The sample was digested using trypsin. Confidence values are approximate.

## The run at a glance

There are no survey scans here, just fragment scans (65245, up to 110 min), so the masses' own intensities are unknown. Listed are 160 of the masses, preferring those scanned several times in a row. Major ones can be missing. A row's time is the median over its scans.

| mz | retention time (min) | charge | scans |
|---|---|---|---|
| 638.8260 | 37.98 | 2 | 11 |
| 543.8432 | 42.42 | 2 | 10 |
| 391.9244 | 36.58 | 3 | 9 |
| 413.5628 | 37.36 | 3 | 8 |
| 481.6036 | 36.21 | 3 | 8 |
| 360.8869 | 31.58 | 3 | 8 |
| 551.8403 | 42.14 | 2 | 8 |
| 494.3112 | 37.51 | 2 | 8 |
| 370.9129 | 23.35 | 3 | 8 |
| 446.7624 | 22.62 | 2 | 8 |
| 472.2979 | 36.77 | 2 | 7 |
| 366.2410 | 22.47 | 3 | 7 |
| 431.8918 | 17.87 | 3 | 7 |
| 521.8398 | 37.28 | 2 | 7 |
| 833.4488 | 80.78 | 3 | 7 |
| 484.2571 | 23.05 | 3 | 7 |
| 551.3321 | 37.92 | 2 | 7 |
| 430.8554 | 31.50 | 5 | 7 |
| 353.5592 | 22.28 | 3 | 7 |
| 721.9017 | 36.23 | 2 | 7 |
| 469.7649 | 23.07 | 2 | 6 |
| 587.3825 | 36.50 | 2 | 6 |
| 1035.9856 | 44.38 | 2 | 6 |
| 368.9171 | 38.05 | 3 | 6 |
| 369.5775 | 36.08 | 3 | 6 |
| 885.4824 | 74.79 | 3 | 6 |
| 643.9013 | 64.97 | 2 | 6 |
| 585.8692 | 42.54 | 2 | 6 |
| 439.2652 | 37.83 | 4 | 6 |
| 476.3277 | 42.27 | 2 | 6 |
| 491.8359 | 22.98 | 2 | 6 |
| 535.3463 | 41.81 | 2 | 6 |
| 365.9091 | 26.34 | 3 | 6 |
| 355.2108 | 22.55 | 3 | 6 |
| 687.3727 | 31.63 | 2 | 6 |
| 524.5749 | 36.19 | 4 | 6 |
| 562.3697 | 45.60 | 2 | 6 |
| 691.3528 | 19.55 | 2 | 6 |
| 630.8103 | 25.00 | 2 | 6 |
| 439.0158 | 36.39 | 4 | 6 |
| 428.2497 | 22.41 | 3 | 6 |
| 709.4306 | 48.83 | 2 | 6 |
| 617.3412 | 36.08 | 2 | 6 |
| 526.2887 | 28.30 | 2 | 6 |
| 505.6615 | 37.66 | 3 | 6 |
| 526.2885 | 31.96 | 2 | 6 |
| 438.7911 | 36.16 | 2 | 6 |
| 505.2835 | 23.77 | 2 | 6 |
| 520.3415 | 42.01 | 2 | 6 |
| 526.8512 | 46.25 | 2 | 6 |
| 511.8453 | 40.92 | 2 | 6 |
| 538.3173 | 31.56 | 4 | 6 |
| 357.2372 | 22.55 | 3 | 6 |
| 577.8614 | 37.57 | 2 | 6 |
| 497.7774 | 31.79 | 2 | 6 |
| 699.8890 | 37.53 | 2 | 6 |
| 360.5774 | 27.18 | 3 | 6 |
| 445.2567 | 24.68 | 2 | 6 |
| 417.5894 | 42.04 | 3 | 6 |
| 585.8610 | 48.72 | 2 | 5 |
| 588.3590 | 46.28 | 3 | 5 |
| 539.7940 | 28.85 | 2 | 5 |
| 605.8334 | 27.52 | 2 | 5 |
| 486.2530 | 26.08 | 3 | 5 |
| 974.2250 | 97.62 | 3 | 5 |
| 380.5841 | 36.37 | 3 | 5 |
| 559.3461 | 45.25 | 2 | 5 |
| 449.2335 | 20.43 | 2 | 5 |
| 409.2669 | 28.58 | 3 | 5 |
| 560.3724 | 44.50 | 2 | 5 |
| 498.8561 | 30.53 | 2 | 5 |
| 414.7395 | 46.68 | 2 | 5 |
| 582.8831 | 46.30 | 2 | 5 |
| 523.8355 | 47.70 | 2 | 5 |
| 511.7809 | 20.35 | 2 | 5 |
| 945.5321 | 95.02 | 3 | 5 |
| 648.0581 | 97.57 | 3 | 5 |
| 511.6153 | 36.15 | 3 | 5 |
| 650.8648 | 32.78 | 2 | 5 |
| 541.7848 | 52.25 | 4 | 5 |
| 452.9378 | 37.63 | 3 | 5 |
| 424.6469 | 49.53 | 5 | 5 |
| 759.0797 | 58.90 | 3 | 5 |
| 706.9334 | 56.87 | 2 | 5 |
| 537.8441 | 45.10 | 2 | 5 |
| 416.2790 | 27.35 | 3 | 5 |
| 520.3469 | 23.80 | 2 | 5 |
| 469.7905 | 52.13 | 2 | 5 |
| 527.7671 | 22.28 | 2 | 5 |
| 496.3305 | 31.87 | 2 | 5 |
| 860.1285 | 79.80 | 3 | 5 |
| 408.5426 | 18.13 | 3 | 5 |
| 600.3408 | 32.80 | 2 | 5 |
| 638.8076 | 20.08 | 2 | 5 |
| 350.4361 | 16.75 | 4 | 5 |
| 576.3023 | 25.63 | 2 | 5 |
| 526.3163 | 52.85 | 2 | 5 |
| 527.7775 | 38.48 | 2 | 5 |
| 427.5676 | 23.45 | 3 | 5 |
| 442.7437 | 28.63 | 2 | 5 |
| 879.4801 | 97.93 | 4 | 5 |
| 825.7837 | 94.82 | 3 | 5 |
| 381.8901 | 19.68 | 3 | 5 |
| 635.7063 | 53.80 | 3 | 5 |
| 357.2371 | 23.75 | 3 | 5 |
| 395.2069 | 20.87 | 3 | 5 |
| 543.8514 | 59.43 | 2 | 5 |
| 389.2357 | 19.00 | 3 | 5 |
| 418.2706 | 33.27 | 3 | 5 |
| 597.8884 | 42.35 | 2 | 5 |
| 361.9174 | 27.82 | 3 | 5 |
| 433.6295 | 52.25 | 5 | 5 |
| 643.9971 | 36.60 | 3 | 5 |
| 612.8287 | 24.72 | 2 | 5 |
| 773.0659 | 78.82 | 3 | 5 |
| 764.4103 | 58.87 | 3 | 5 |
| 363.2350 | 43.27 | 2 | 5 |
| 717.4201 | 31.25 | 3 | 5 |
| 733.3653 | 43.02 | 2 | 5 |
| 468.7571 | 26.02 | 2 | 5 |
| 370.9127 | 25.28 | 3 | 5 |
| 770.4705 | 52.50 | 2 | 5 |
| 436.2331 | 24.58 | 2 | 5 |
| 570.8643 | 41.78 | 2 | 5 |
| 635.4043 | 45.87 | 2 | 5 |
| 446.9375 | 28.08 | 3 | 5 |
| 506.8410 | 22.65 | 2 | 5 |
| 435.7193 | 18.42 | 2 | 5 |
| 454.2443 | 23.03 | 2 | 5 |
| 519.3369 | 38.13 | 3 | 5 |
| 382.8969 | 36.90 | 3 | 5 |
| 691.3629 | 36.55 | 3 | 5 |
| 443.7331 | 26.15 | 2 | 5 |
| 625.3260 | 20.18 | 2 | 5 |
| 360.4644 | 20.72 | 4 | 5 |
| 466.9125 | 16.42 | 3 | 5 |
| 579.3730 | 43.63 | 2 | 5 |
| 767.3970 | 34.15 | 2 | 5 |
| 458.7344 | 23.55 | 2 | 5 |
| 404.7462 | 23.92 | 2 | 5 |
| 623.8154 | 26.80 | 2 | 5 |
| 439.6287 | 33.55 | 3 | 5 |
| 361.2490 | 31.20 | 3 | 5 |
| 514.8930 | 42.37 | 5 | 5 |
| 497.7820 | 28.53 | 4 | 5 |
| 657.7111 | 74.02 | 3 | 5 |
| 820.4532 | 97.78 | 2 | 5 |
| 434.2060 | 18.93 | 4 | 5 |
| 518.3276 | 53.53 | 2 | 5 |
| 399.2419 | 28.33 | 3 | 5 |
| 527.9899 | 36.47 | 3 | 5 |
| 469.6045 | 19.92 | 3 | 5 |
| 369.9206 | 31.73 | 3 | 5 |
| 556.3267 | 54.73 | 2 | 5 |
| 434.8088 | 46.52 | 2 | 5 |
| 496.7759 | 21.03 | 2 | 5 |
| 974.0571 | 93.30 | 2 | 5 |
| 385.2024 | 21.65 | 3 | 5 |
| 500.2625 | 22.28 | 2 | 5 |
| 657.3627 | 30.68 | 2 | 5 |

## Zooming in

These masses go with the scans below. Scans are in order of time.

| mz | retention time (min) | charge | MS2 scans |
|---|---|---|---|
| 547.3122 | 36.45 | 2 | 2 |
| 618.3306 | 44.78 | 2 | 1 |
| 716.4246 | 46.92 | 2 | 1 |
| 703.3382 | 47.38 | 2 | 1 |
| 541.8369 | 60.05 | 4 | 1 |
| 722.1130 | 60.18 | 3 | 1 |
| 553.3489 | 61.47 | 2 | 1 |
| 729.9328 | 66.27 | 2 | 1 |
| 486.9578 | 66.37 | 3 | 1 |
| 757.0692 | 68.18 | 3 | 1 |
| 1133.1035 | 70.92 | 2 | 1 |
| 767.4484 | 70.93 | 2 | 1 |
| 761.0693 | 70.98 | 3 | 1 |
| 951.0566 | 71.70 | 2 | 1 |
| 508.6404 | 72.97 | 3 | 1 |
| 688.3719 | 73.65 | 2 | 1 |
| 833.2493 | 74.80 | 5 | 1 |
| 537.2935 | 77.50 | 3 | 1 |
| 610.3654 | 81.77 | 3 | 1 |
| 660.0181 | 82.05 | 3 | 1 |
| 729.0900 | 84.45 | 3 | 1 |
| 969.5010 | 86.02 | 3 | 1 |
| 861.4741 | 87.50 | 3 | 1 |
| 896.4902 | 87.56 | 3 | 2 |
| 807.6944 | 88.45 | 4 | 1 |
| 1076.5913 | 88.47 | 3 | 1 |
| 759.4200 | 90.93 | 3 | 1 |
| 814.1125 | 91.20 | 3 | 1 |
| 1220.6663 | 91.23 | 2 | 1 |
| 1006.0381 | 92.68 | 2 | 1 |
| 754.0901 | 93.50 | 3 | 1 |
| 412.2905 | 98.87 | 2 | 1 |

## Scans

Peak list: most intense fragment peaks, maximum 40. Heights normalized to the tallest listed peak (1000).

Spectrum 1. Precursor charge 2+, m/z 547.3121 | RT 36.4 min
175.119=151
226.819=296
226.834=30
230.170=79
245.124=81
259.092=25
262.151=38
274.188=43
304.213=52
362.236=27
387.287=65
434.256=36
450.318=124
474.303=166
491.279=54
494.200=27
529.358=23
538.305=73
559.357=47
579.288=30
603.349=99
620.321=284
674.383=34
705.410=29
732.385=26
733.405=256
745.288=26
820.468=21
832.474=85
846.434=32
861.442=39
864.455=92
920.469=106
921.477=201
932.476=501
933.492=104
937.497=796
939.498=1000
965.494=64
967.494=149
Peptide matches:
#1 [+304.2071]-GEEIVSR [moderate]
#2 [+304.2071]-GEELVSR [very weak]
Peak assignments, taking the likeliest candidate: y1 (175.12); y2 (262.15); y4 (474.30); y5 (603.35); y6 (732.39); b1 (362.24); b2 (491.28); b3 (620.32); b4 (733.41); b5 (832.47); y2-NH3 (245.12); a4 (705.41); parent-H2O++ (538.31)

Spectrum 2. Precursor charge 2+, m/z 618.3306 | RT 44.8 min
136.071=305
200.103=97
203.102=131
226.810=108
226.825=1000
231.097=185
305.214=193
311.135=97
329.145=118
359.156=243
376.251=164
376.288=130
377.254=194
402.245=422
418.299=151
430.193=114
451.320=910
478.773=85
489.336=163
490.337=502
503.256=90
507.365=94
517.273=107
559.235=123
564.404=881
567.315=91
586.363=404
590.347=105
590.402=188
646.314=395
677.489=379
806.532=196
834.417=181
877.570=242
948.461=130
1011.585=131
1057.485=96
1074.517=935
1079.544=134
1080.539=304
Peptide matches:
#1 [+304.2071]-IGDEDNLR [strong]
Peak assignments: y3 (402.25); y4 (517.27); y5 (646.31); b1 (418.30); b3 (590.35); b5 (834.42); b6 (948.46); tag ion (305.21)

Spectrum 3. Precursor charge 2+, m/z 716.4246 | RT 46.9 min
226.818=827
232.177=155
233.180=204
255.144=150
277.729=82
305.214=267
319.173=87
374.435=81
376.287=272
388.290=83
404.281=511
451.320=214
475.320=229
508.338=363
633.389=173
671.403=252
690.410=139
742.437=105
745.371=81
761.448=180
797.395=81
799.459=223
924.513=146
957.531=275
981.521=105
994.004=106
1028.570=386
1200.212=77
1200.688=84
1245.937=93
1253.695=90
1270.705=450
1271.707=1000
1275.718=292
Peptide matches:
#1 [+304.2071]-VAGTGAYGK[+304.2071] [very strong]
Peak assignments: y1 (451.32); y2 (508.34); y3 (671.40); y4 (742.44); y5 (799.46); y7 (957.53); y8 (1028.57); b1 (404.28); b2 (475.32); b4 (633.39); b5 (690.41); b6 (761.45); b7 (924.51); b8 (981.52); a1 (376.29); tag ion (305.21)

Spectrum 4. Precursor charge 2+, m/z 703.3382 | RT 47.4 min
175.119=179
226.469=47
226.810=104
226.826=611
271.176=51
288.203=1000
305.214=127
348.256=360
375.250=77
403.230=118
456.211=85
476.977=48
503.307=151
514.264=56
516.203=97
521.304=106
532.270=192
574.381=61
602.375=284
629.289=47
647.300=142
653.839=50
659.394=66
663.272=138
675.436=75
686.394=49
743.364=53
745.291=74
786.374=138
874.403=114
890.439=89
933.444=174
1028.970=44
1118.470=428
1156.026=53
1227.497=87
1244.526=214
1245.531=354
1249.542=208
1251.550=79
Peptide matches:
#1 [+304.2071]-C[+47.9847]FRDEDLR [strong]
Peak assignments: y1 (175.12); y2 (288.20); y3 (403.23); y4 (532.27); y5 (647.30); b1 (456.21); b4 (874.40); b6 (1118.47); y2-NH3 (271.18); y4-H2O (514.26); y5-H2O (629.29); y6-NH3 (786.37); y7-NH3 (933.44); int(RDED) (516.20); tag ion (305.21)

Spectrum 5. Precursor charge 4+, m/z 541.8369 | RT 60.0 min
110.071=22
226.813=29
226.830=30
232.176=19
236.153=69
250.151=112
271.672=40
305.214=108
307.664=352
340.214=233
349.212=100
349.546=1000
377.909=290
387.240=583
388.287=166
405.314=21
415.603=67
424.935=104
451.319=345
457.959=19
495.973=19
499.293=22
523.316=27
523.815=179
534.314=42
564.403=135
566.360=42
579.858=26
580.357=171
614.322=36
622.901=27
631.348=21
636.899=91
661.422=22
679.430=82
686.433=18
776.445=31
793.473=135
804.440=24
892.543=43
Peptide matches:
#1 [+304.2071]-GHDK[+304.2071]LLVNDLK[+304.2071] [very strong]
Peak assignments: y1 (451.32); y2 (564.40); y3 (679.43); y4 (793.47); y5 (892.54); b2 (499.29); b2++ (250.15); b3 (614.32); b3++ (307.66); b4++ (523.82); b4+++ (349.55); b5++ (580.36); b5+++ (387.24); b6++ (636.90); b6+++ (424.94); b7++ (686.43); b7+++ (457.96); b8+++ (495.97); b9+++ (534.31); y3-H2O (661.42); y4-NH3 (776.45); imm. H (110.07); tag ion (305.21)

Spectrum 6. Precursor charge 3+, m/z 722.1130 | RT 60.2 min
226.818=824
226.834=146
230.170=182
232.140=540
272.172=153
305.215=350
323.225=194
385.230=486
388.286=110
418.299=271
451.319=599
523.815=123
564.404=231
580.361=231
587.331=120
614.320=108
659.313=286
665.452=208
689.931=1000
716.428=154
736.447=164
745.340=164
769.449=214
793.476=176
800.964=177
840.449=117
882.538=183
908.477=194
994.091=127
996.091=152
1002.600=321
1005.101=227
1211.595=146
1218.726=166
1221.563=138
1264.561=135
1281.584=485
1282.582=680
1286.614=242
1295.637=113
Same neutral mass as scan 5, at another charge and at about the same time. Recurring here: that scan's b3, b4++, b5++, y1, y2 and y4.
Peptide matches:
#1 [+304.2071]-GHDK[+304.2071]LLVNDLK[+304.2071] [very strong]
Peak assignments: y1 (451.32); y2 (564.40); y4 (793.48); b3 (614.32); b4++ (523.82); b5++ (580.36); b9++ (800.96); parent-NH3+++ (716.43); tag ion (305.22)

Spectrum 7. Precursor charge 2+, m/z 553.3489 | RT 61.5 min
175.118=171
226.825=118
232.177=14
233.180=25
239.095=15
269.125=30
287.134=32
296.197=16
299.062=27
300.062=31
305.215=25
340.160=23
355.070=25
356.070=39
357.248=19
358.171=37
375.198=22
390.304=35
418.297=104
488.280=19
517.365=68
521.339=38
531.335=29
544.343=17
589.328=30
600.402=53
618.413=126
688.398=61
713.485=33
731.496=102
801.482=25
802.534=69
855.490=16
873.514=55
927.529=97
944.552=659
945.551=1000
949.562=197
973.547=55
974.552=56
Peptide matches:
#1 [+304.2071]-LVTLAER [very strong]
Peak assignments: y1 (175.12); y3 (375.20); y4 (488.28); y5 (589.33); y6 (688.40); b1 (418.30); b2 (517.37); b3 (618.41); b4 (731.50); b5 (802.53); y2-NH3 (287.13); y3-NH3 (358.17); b3-H2O (600.40); b4-H2O (713.49); a1 (390.30); parent-H2O++ (544.34); tag ion (305.22)

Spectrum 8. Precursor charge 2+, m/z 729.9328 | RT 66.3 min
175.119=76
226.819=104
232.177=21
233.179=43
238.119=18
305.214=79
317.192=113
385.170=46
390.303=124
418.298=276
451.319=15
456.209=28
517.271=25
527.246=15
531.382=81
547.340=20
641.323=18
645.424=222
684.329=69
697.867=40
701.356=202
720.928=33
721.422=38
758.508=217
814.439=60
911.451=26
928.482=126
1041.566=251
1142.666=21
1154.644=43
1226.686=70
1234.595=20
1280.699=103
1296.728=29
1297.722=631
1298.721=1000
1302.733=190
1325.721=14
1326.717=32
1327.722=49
Peptide matches:
#1 [+304.2071]-IINIPSAEAAR [very strong]
Peak assignments: y1 (175.12); y3 (317.19); y5 (517.27); y7 (701.36); y8 (814.44); y9 (928.48); y10 (1041.57); b1 (418.30); b2 (531.38); b3 (645.42); b4 (758.51); b8 (1142.67); y7-NH3 (684.33); y9-NH3 (911.45); a1 (390.30); parent-H2O++ (720.93); parent-NH3++ (721.42); int(PSAE) (385.17); int(PSAEA) (456.21); int(PSAEAA) (527.25); tag ion (305.21)

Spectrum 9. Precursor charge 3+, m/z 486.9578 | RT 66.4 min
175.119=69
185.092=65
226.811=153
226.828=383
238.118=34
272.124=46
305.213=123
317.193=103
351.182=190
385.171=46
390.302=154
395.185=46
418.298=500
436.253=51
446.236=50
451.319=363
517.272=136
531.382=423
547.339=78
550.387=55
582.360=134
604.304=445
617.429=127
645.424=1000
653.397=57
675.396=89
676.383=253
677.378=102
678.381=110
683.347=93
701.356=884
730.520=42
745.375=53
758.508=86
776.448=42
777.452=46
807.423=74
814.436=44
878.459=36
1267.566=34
Same neutral mass as scan 8, in a different charge state and at about the same time. Shared peaks include scan 8's b2, b3, b4, y1, y3, y5, y7 and y8.
Peptide matches:
#1 [+304.2071]-IINIPSAEAAR [very strong]
Peak assignments: y1 (175.12); y3 (317.19); y4 (446.24); y5 (517.27); y6 (604.30); y7 (701.36); y7++ (351.18); y8 (814.44); b1 (418.30); b2 (531.38); b3 (645.42); b4 (758.51); y7-H2O (683.35); a1 (390.30); a3 (617.43); int(PS) (185.09); int(AEA) (272.12); int(PSAE) (385.17); tag ion (305.21)

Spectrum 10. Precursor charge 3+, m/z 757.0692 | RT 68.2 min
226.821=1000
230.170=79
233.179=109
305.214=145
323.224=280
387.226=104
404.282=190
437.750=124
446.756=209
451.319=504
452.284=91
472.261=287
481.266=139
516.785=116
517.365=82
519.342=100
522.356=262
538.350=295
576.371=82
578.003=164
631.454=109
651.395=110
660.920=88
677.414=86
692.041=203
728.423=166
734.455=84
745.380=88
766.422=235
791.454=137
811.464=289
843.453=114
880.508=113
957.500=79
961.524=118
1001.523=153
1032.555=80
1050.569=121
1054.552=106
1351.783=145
Peptide matches:
#1 [+304.2071]-TLGTNTSAFAGTDW[+3.9949]SK[+304.2071] [strong]
Peak assignments: y1 (451.32); y2 (538.35); y3 (728.42); y4 (843.45); y6 (1001.52); b2 (519.34); b3 (576.37); b4 (677.41); b5 (791.45); b8 (1050.57); y7-H2O (1054.55); b7-H2O (961.52); b8-H2O (1032.56); tag ion (305.21)

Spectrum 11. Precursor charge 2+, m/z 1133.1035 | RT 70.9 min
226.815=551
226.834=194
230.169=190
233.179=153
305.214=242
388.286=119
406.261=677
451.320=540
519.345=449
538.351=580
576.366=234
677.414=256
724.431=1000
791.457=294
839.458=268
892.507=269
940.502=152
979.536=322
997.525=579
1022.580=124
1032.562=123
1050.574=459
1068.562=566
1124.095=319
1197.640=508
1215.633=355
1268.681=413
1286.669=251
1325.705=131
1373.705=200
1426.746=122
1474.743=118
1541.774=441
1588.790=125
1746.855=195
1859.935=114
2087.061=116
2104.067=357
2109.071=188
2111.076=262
Relative to scan 10, this peptide measures about 3.99 Da lighter. Recurring here: that scan's b2, b3, b4, b5, b8, y1 and y2. Shifted by that mass: scan 10's y3 to 724.43, y4 to 839.46, y6 to 997.53.
Peptide matches:
#1 [+304.2071]-TLGTNTSAFAGTDWSK[+304.2071] [very strong]
Peak assignments: y1 (451.32); y2 (538.35); y3 (724.43); y4 (839.46); y5 (940.50); y6 (997.53); y7 (1068.56); y8 (1215.63); y9 (1286.67); y10 (1373.71); y11 (1474.74); y12 (1588.79); y14 (1746.86); y15 (1859.94); b1 (406.26); b2 (519.35); b3 (576.37); b4 (677.41); b5 (791.46); b6 (892.51); b7 (979.54); b8 (1050.57); b9 (1197.64); b10 (1268.68); b11 (1325.71); b12 (1426.75); b13 (1541.77); b8-H2O (1032.56); a8 (1022.58); parent-H2O++ (1124.10); tag ion (305.21)

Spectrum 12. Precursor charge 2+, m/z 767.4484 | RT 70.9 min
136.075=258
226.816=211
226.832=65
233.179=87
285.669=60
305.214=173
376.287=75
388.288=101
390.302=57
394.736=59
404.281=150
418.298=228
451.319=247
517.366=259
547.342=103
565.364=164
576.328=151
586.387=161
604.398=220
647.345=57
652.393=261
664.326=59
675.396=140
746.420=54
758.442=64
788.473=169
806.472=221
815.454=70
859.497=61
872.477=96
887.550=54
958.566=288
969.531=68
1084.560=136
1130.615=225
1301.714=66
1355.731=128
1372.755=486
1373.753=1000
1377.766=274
Peptide matches:
#1 [+304.2071]-VGDVLVTSGLGGR [strong]
Peak assignments: y7 (647.35); y8 (746.42); y9 (859.50); y10 (958.57); y12 (1130.62); b1 (404.28); b3 (576.33); b4 (675.40); b5 (788.47); b6 (887.55); a1 (376.29); parent-H2O++ (758.44); tag ion (305.21)

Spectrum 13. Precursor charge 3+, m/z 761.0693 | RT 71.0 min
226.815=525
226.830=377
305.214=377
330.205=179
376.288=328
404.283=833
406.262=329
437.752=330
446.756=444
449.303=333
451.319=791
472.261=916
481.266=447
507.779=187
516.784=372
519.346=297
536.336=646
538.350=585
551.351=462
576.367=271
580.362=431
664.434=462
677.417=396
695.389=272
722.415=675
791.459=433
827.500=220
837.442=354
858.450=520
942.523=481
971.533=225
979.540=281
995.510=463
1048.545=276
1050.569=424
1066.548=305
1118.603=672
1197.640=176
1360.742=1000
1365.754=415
Compared with scan 11, this peptide measures about 15.99 Da heavier. The peaks in common include scan 11's b3, b4, b5, b7, b8, b9, y1 and y2.
Peptide matches:
#1 [+304.2071]-TLGTNTSAFAGTDW[+15.9949]SK[+304.2071] [moderate]
Peak assignments: y1 (451.32); y2 (538.35); b1 (406.26); b2 (519.35); b3 (576.37); b4 (677.42); b5 (791.46); b7 (979.54); b8 (1050.57); b9 (1197.64); y3-H2O (722.42); y4-H2O (837.44); y6-H2O (995.51); y7-H2O (1066.55); tag ion (305.21)

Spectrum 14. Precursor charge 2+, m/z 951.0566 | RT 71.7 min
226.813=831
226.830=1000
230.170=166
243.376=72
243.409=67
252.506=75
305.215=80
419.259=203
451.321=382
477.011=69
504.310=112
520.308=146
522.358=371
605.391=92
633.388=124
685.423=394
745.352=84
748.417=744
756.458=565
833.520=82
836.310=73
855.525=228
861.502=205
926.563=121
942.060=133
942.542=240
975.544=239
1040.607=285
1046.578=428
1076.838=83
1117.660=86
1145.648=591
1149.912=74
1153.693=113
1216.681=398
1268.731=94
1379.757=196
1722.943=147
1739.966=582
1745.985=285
Peptide matches:
#1 [+304.2071]-NTLDLNAVAYAK[+304.2071] [very strong]
Peak assignments: y1 (451.32); y2 (522.36); y3 (685.42); y4 (756.46); y5 (855.53); y6 (926.56); y7 (1040.61); y8 (1153.69); y9 (1268.73); b1 (419.26); b2 (520.31); b3 (633.39); b4 (748.42); b5 (861.50); b6 (975.54); b7 (1046.58); b8 (1145.65); b9 (1216.68); b10 (1379.76); a3 (605.39); a8 (1117.66); parent-H2O++ (942.06); parent-NH3++ (942.54); tag ion (305.22)

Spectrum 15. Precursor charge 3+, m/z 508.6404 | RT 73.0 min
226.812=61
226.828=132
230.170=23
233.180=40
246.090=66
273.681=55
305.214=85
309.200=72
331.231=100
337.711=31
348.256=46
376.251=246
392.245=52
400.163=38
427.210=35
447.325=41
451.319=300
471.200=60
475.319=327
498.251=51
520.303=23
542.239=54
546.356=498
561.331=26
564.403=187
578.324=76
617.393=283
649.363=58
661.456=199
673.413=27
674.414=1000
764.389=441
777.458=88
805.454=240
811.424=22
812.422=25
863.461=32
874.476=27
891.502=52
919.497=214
Peptide matches:
#1 [+304.2071]-SWADVPLK[+304.2071] [very strong]
Peak assignments: y1 (451.32); y2 (564.40); y3 (661.46); y3++ (331.23); b1 (392.25); b2 (578.32); b3 (649.36); b4 (764.39); b5 (863.46); tag ion (305.21)

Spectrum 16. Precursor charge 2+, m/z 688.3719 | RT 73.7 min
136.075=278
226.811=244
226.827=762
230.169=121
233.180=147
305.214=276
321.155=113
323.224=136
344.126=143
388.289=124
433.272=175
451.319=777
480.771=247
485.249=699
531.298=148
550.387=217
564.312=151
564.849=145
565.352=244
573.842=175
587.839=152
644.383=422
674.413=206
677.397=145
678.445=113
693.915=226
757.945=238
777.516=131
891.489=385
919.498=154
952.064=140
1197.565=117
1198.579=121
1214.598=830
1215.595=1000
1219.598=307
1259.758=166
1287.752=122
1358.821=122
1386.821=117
Peptide matches:
#1 [+304.2071]-QMIVDFYR [strong]
Peak assignments: y3 (485.25); b1 (433.27); b2 (564.31); b3 (677.40); b5 (891.49); y2-NH3 (321.16); imm. Y (136.08); tag ion (305.21)
Probable second peptide in the scan: [+304.2071]-VLRDGDTLLVQVK[+304.2071], 3+, precursor 688.76. Ions: y1 (451.32); y2 (550.39); y3 (678.45); y4 (777.52); b9 (1287.75); b10 (1386.82)

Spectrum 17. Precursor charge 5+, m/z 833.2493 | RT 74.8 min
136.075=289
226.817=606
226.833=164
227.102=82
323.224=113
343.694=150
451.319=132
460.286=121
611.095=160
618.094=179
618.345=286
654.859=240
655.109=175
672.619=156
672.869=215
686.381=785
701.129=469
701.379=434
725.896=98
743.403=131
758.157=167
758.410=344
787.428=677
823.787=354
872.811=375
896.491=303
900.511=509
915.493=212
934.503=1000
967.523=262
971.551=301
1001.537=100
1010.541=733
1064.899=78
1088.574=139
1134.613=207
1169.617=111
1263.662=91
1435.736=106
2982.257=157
Peptide matches: no reliable match

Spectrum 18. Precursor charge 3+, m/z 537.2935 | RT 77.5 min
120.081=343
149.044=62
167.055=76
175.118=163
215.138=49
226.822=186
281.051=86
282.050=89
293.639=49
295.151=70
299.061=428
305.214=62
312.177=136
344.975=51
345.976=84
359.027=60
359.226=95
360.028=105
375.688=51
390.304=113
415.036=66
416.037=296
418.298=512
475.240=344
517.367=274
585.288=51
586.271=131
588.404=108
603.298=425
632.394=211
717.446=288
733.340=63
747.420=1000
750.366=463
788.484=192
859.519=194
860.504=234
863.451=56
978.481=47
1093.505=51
Peptide matches:
#1 [+304.2071]-IVDDLFQYHR [very strong]
Peak assignments: y1 (175.12); y2 (312.18); y3 (475.24); y4 (603.30); y5 (750.37); y5++ (375.69); y6 (863.45); y7 (978.48); y8 (1093.51); b1 (418.30); b2 (517.37); b3 (632.39); b4 (747.42); b5 (860.50); y2-NH3 (295.15); y4-H2O (585.29); y4-NH3 (586.27); y4-NH3++ (293.64); y5-NH3 (733.34); a1 (390.30); imm. F (120.08); tag ion (305.21)

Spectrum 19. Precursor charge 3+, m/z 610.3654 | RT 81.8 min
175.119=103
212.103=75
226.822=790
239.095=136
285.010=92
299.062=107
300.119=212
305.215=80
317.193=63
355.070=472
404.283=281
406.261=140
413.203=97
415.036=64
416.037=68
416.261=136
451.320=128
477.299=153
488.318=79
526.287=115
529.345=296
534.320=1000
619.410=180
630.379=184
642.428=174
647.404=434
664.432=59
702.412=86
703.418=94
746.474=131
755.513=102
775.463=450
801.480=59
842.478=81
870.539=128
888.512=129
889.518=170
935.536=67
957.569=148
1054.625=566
Peptide matches:
#1 [+304.2071]-TAGLQPSDLIIVAAR [very strong]
Peak assignments: y1 (175.12); y3 (317.19); y4 (416.26); y5 (529.35); y6 (642.43); y7 (755.51); y8 (870.54); y9 (957.57); y10 (1054.63); b1 (406.26); b2 (477.30); b3 (534.32); b4 (647.40); b5 (775.46); a4 (619.41); int(PSD) (300.12); int(PSDL) (413.20); int(PSDLI) (526.29); tag ion (305.22)

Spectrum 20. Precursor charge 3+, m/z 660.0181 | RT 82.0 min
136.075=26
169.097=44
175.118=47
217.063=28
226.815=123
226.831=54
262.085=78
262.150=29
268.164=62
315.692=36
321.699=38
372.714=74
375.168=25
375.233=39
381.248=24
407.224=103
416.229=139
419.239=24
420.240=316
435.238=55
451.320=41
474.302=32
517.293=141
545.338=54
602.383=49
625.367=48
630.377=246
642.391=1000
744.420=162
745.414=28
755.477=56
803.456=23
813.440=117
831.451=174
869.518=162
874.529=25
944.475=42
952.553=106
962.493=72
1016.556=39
Peptide matches:
#1 [+304.2071]-DPLNSMM[+15.9949]NIPAVLSR [very strong]
Peak assignments: y1 (175.12); y2 (262.15); y3 (375.23); y4 (474.30); y5 (545.34); y6 (642.39); y6++ (321.70); y7 (755.48); y8 (869.52); y9 (1016.56); b1 (420.24); b2 (517.29); b3 (630.38); b4 (744.42); b5 (831.45); b6 (962.49); y6-NH3 (625.37); y9-CH4SO (952.55); b5-H2O (813.44); b6-H2O (944.48); a3 (602.38); a5 (803.46); int(PA) (169.10); int(M[+15.9949]N) (262.09); int(PAV) (268.16); int(M[+15.9949]NI) (375.17); int(IPAV) (381.25)

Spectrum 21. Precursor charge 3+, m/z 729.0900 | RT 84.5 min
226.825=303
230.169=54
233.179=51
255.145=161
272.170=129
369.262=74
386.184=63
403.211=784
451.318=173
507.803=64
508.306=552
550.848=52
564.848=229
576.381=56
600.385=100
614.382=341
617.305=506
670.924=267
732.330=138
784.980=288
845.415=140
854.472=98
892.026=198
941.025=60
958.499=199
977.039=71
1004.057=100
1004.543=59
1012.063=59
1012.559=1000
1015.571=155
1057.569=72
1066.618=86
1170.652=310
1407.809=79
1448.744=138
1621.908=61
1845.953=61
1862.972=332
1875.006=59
Peptide matches:
#1 [+304.2071]-K[+304.2071]YDLVLLDVDMPR [weak]
#2 [+304.2071]-K[+304.2071]YDLVILDVDMPR [weak]
Peak assignments, taking the likeliest candidate: y2 (272.17); y3 (403.21); y5 (617.31); y6 (732.33); y7 (845.42); y8 (958.50); y9 (1057.57); y10 (1170.65); y12 (1448.74); b1++ (369.26); b3++ (508.31); b4++ (564.85); b5++ (614.38); b6++ (670.92); b8++ (784.98); b10++ (892.03); y2-NH3 (255.15); y3-NH3 (386.18)

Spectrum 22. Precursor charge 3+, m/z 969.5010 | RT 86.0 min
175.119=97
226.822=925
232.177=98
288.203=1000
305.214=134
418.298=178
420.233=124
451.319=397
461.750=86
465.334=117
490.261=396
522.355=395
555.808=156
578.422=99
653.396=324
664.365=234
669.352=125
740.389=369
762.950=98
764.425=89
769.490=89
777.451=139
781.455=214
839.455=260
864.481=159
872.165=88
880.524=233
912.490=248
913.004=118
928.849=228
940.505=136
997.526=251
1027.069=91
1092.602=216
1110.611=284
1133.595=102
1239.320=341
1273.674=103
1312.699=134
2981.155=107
Peptide matches:
#1 [+304.2071]-SNYAVTGLYFYDNDVVQMAK[+304.2071] [very strong]
Peak assignments: y1 (451.32); y2 (522.36); y3 (653.40); y4 (781.46); y5 (880.52); b3 (669.35); b4 (740.39); b5 (839.46); b6 (940.51); b7 (997.53); b8 (1110.61); b9 (1273.67); y4-NH3 (764.43); b8-H2O (1092.60); tag ion (305.21)

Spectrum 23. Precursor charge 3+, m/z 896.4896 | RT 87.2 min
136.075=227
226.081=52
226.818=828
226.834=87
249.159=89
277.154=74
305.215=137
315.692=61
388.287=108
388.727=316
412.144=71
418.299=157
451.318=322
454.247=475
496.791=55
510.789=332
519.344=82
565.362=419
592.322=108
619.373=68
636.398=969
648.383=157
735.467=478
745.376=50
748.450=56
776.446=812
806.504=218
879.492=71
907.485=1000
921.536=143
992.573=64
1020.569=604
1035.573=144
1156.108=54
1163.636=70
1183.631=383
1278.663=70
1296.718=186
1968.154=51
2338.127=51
Peptide matches:
#1 [+304.2071]-LTEQMIYLLDQNN[+0.9840]AVANK[+304.2071] [strong]
Peak assignments: y1 (451.32); y2 (565.36); y3 (636.40); y4 (735.47); y5 (806.50); y6 (921.54); y7 (1035.57); y8 (1163.64); y9 (1278.66); b1 (418.30); b2 (519.34); b3 (648.38); b4 (776.45); b5 (907.49); b6 (1020.57); b7 (1183.63); b8 (1296.72); y3-NH3 (619.37); a4 (748.45); a5 (879.49); a6 (992.57); int(IY-CO) (249.16); int(IY) (277.15); imm. Y (136.08); tag ion (305.22)

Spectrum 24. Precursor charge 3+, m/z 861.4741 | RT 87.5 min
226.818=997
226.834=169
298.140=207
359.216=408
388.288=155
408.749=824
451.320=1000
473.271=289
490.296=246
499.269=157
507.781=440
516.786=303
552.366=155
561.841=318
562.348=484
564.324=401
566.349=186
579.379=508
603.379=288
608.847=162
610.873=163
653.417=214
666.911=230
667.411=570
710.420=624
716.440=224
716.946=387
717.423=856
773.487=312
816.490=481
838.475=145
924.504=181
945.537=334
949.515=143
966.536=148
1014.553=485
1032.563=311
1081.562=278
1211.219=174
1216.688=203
Peptide matches:
#1 [+304.2071]-ANINVESLAATLDQQMQK[+304.2071] [very strong]
Peak assignments: y1 (451.32); y2 (579.38); y3 (710.42); y4 (838.48); y5 (966.54); y6 (1081.56); b2 (490.30); b3 (603.38); b4 (717.42); b5 (816.49); b6 (945.54); b7 (1032.56); b9 (1216.69); y2-NH3 (562.35); y5-NH3 (949.52); y14-H2O++ (924.50); b2-NH3 (473.27); b7-H2O (1014.55)

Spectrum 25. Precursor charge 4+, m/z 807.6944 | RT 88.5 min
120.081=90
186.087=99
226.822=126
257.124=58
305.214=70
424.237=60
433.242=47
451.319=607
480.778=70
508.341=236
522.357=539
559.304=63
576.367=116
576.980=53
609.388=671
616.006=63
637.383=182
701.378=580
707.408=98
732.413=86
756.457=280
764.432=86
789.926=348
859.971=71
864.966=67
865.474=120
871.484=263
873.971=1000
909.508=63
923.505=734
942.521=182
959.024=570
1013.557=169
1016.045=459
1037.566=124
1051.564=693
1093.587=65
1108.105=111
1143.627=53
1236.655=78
Peptide matches:
#1 [+304.2071]-GTLMGTLDTIRDPAVANAIAADFSAK[+304.2071] [very strong]
Peak assignments: y1 (451.32); y2 (522.36); y3 (609.39); y4 (756.46); y5 (871.48); y6 (942.52); y7 (1013.56); b3 (576.37); b4 (707.41); b5 (764.43); b6 (865.47); b8 (1093.59); b11++ (732.41); b12++ (789.93); b14++ (873.97); b15++ (923.51); b16++ (959.02); b17++ (1016.05); b18++ (1051.56); b19++ (1108.11); b20++ (1143.63); b22++ (1236.66); b14-H2O++ (864.97); int(AN) (186.09); int(ANA) (257.12); imm. F (120.08); tag ion (305.21)

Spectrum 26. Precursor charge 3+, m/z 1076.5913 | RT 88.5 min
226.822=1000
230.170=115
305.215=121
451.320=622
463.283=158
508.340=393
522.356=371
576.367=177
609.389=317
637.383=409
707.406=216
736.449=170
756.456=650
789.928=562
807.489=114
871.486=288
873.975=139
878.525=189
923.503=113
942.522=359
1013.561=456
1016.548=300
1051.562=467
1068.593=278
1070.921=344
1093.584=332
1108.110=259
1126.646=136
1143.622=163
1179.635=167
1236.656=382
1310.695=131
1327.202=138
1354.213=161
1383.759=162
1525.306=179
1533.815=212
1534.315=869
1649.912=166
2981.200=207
Same neutral mass as scan 25, at another charge and at about the same time. Shared peaks include that scan's b22++, y1, y2, y3, y4, y5, y6 and y7.
Peptide matches:
#1 [+304.2071]-GTLMGTLDTIRDPAVANAIAADFSAK[+304.2071] [very strong]
Peak assignments: y1 (451.32); y2 (522.36); y3 (609.39); y4 (756.46); y5 (871.49); y6 (942.52); y7 (1013.56); y8 (1126.65); y14 (1649.91); b2 (463.28); b3 (576.37); b4 (707.41); b8 (1093.58); b12++ (789.93); b14++ (873.98); b15++ (923.50); b18++ (1051.56); b19++ (1108.11); b20++ (1143.62); b22++ (1236.66); parent-NH3+++ (1070.92); tag ion (305.22)

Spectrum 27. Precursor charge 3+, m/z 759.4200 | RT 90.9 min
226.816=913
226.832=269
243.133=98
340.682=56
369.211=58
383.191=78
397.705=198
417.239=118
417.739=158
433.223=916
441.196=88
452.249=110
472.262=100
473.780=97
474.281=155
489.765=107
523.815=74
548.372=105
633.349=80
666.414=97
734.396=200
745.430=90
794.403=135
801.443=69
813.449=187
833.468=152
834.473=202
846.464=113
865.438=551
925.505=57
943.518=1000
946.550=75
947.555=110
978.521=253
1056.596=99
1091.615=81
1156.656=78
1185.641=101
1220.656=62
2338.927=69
Peptide matches:
#1 [+304.2071]-M[+15.9949]VENALLEIPTGLIEASR [very strong]
Peak assignments: y8 (846.46); y9 (943.52); y9++ (472.26); y10 (1056.60); y11 (1185.64); b1 (452.25); b4 (794.40); b5 (865.44); b6 (978.52); b7 (1091.62); b8 (1220.66); y9-H2O (925.51); b5-CH4SO (801.44); b8-CH4SO (1156.66); int(IPTG) (369.21)

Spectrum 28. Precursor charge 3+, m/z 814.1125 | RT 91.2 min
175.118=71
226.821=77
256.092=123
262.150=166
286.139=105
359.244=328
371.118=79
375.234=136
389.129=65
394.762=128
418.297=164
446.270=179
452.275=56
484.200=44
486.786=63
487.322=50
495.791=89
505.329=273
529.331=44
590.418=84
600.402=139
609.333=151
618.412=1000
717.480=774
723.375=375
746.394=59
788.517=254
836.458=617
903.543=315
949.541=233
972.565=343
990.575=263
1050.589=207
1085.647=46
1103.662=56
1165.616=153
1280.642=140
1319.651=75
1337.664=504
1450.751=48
Peptide matches:
#1 [+304.2071]-LSIVADSLGDDTILNYAISR [very strong]
Peak assignments: y1 (175.12); y2 (262.15); y3 (375.23); y4 (446.27); y5 (609.33); y6 (723.38); y7 (836.46); y8 (949.54); y9 (1050.59); y10 (1165.62); y11 (1280.64); y12 (1337.66); y13 (1450.75); b1 (418.30); b2 (505.33); b3 (618.41); b4 (717.48); b5 (788.52); b6 (903.54); b7 (990.58); b8 (1103.66); y12-H2O (1319.65); b2-H2O (487.32); b3-H2O (600.40); b7-H2O (972.57); b8-H2O (1085.65); a3 (590.42); int(VAD) (286.14); int(GDDT) (389.13)

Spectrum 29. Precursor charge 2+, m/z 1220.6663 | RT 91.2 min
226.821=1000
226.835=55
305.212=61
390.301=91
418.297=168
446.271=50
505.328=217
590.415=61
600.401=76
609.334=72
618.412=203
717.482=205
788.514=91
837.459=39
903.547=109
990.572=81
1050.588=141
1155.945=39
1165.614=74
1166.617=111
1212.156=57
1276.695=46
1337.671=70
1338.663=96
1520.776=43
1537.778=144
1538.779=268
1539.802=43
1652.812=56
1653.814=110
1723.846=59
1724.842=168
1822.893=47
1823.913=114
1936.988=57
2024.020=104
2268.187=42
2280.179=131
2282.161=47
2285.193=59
Same neutral mass as scan 28, in a different charge state and at about the same time. Shared peaks include scan 28's b5, b6, b7, y4, y5, y9, y10 and y12.
Peptide matches:
#1 [+304.2071]-LSIVADSLGDDTILNYAISR [very strong]
Peak assignments: y4 (446.27); y5 (609.33); y9 (1050.59); y10 (1165.61); y12 (1337.67); y14 (1537.78); y15 (1652.81); y16 (1723.85); y17 (1822.89); b1 (418.30); b2 (505.33); b3 (618.41); b4 (717.48); b5 (788.51); b6 (903.55); b7 (990.57); b3-H2O (600.40); a1 (390.30); a3 (590.42); parent-NH3++ (1212.16); tag ion (305.21); y12 iso1 (1338.66); y14 iso1 (1538.78); y15 iso1 (1653.81)

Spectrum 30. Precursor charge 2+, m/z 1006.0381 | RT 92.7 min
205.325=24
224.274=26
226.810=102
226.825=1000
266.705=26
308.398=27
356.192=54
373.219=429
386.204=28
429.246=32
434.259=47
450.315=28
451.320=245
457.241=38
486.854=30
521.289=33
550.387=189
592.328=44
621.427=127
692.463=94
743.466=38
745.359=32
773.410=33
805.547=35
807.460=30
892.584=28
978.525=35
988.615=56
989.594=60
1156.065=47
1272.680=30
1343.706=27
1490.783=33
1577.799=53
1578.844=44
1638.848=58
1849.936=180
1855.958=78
Peptide matches:
#1 [+304.2071]-ESAFGSLLEAITDPTR [strong]
Peak assignments: y3 (373.22); y7 (773.41); y12 (1272.68); y14 (1490.78); y15 (1577.80); b1 (434.26); b2 (521.29); b3 (592.33); b13 (1638.85); y3-NH3 (356.19); b7-H2O (978.53)

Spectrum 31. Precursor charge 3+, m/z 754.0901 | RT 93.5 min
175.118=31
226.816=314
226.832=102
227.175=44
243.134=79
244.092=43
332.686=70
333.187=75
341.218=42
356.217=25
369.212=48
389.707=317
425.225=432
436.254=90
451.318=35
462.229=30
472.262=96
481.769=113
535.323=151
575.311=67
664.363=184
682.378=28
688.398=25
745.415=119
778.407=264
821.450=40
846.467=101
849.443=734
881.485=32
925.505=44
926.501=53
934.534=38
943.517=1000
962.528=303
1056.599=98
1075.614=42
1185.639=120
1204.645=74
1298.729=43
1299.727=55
Relative to scan 27, the neutral mass is about 15.99 Da lighter. The peaks in common include that scan's y8, y9, y9++, y10 and y11. Moved by the same mass: that scan's b1 to 436.25, b4 to 778.41, b5 to 849.44, b6 to 962.53, b7 to 1075.61.
Peptide matches:
#1 [+304.2071]-MVENALLEIPTGLIEASR [very strong]
Peak assignments: y1 (175.12); y3 (333.19); y4 (462.23); y5 (575.31); y6 (688.40); y7 (745.42); y8 (846.47); y9 (943.52); y9++ (472.26); y10 (1056.60); y11 (1185.64); y12 (1298.73); b1 (436.25); b2 (535.32); b3 (664.36); b4 (778.41); b5 (849.44); b6 (962.53); b7 (1075.61); b8 (1204.65); y9-H2O (925.51); b9-H2O (1299.73); a5 (821.45); a6 (934.53); int(LL) (227.18); int(LE) (243.13); int(EN) (244.09); int(LLE) (356.22); int(IPTG) (369.21)

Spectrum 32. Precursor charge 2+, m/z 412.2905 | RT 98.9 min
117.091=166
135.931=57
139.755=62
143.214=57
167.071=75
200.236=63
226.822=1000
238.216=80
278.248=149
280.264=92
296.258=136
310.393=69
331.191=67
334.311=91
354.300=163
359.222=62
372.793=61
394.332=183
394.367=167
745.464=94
Peptide matches: unknown

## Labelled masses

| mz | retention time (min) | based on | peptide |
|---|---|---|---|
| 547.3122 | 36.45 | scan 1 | [+304.2071]-GEEIVSR (I or L uncertain) |
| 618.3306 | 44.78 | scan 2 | [+304.2071]-IGDEDNLR |
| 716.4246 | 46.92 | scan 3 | [+304.2071]-VAGTGAYGK[+304.2071] |
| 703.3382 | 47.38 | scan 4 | [+304.2071]-C[+47.9847]FRDEDLR |
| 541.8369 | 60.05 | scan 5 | [+304.2071]-GHDK[+304.2071]LLVNDLK[+304.2071] |
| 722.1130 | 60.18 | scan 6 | [+304.2071]-GHDK[+304.2071]LLVNDLK[+304.2071] |
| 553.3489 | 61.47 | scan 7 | [+304.2071]-LVTLAER |
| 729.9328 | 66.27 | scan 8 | [+304.2071]-IINIPSAEAAR |
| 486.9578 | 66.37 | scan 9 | [+304.2071]-IINIPSAEAAR |
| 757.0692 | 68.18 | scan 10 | [+304.2071]-TLGTNTSAFAGTDW[+3.9949]SK[+304.2071] |
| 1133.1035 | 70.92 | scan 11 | [+304.2071]-TLGTNTSAFAGTDWSK[+304.2071] |
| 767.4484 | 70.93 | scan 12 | [+304.2071]-VGDVLVTSGLGGR |
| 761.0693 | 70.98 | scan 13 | [+304.2071]-TLGTNTSAFAGTDW[+15.9949]SK[+304.2071] (uncertain) |
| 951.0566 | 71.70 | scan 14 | [+304.2071]-NTLDLNAVAYAK[+304.2071] |
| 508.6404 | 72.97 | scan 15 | [+304.2071]-SWADVPLK[+304.2071] |
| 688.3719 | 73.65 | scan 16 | [+304.2071]-QMIVDFYR |
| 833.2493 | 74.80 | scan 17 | unknown |
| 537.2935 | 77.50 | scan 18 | [+304.2071]-IVDDLFQYHR |
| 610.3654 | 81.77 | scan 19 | [+304.2071]-TAGLQPSDLIIVAAR |
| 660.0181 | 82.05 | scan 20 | [+304.2071]-DPLNSMM[+15.9949]NIPAVLSR |
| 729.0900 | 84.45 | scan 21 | [+304.2071]-K[+304.2071]YDLVLLDVDMPR (I or L uncertain) |
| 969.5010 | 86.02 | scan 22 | [+304.2071]-SNYAVTGLYFYDNDVVQMAK[+304.2071] |
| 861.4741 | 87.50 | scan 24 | [+304.2071]-ANINVESLAATLDQQMQK[+304.2071] |
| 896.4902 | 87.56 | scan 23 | [+304.2071]-LTEQMIYLLDQNN[+0.9840]AVANK[+304.2071] |
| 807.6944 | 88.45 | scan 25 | [+304.2071]-GTLMGTLDTIRDPAVANAIAADFSAK[+304.2071] |
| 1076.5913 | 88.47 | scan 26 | [+304.2071]-GTLMGTLDTIRDPAVANAIAADFSAK[+304.2071] |
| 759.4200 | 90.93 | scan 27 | [+304.2071]-M[+15.9949]VENALLEIPTGLIEASR |
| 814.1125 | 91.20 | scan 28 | [+304.2071]-LSIVADSLGDDTILNYAISR |
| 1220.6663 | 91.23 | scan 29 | [+304.2071]-LSIVADSLGDDTILNYAISR |
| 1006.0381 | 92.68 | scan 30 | [+304.2071]-ESAFGSLLEAITDPTR |
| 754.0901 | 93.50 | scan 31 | [+304.2071]-MVENALLEIPTGLIEASR |
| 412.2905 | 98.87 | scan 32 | unknown |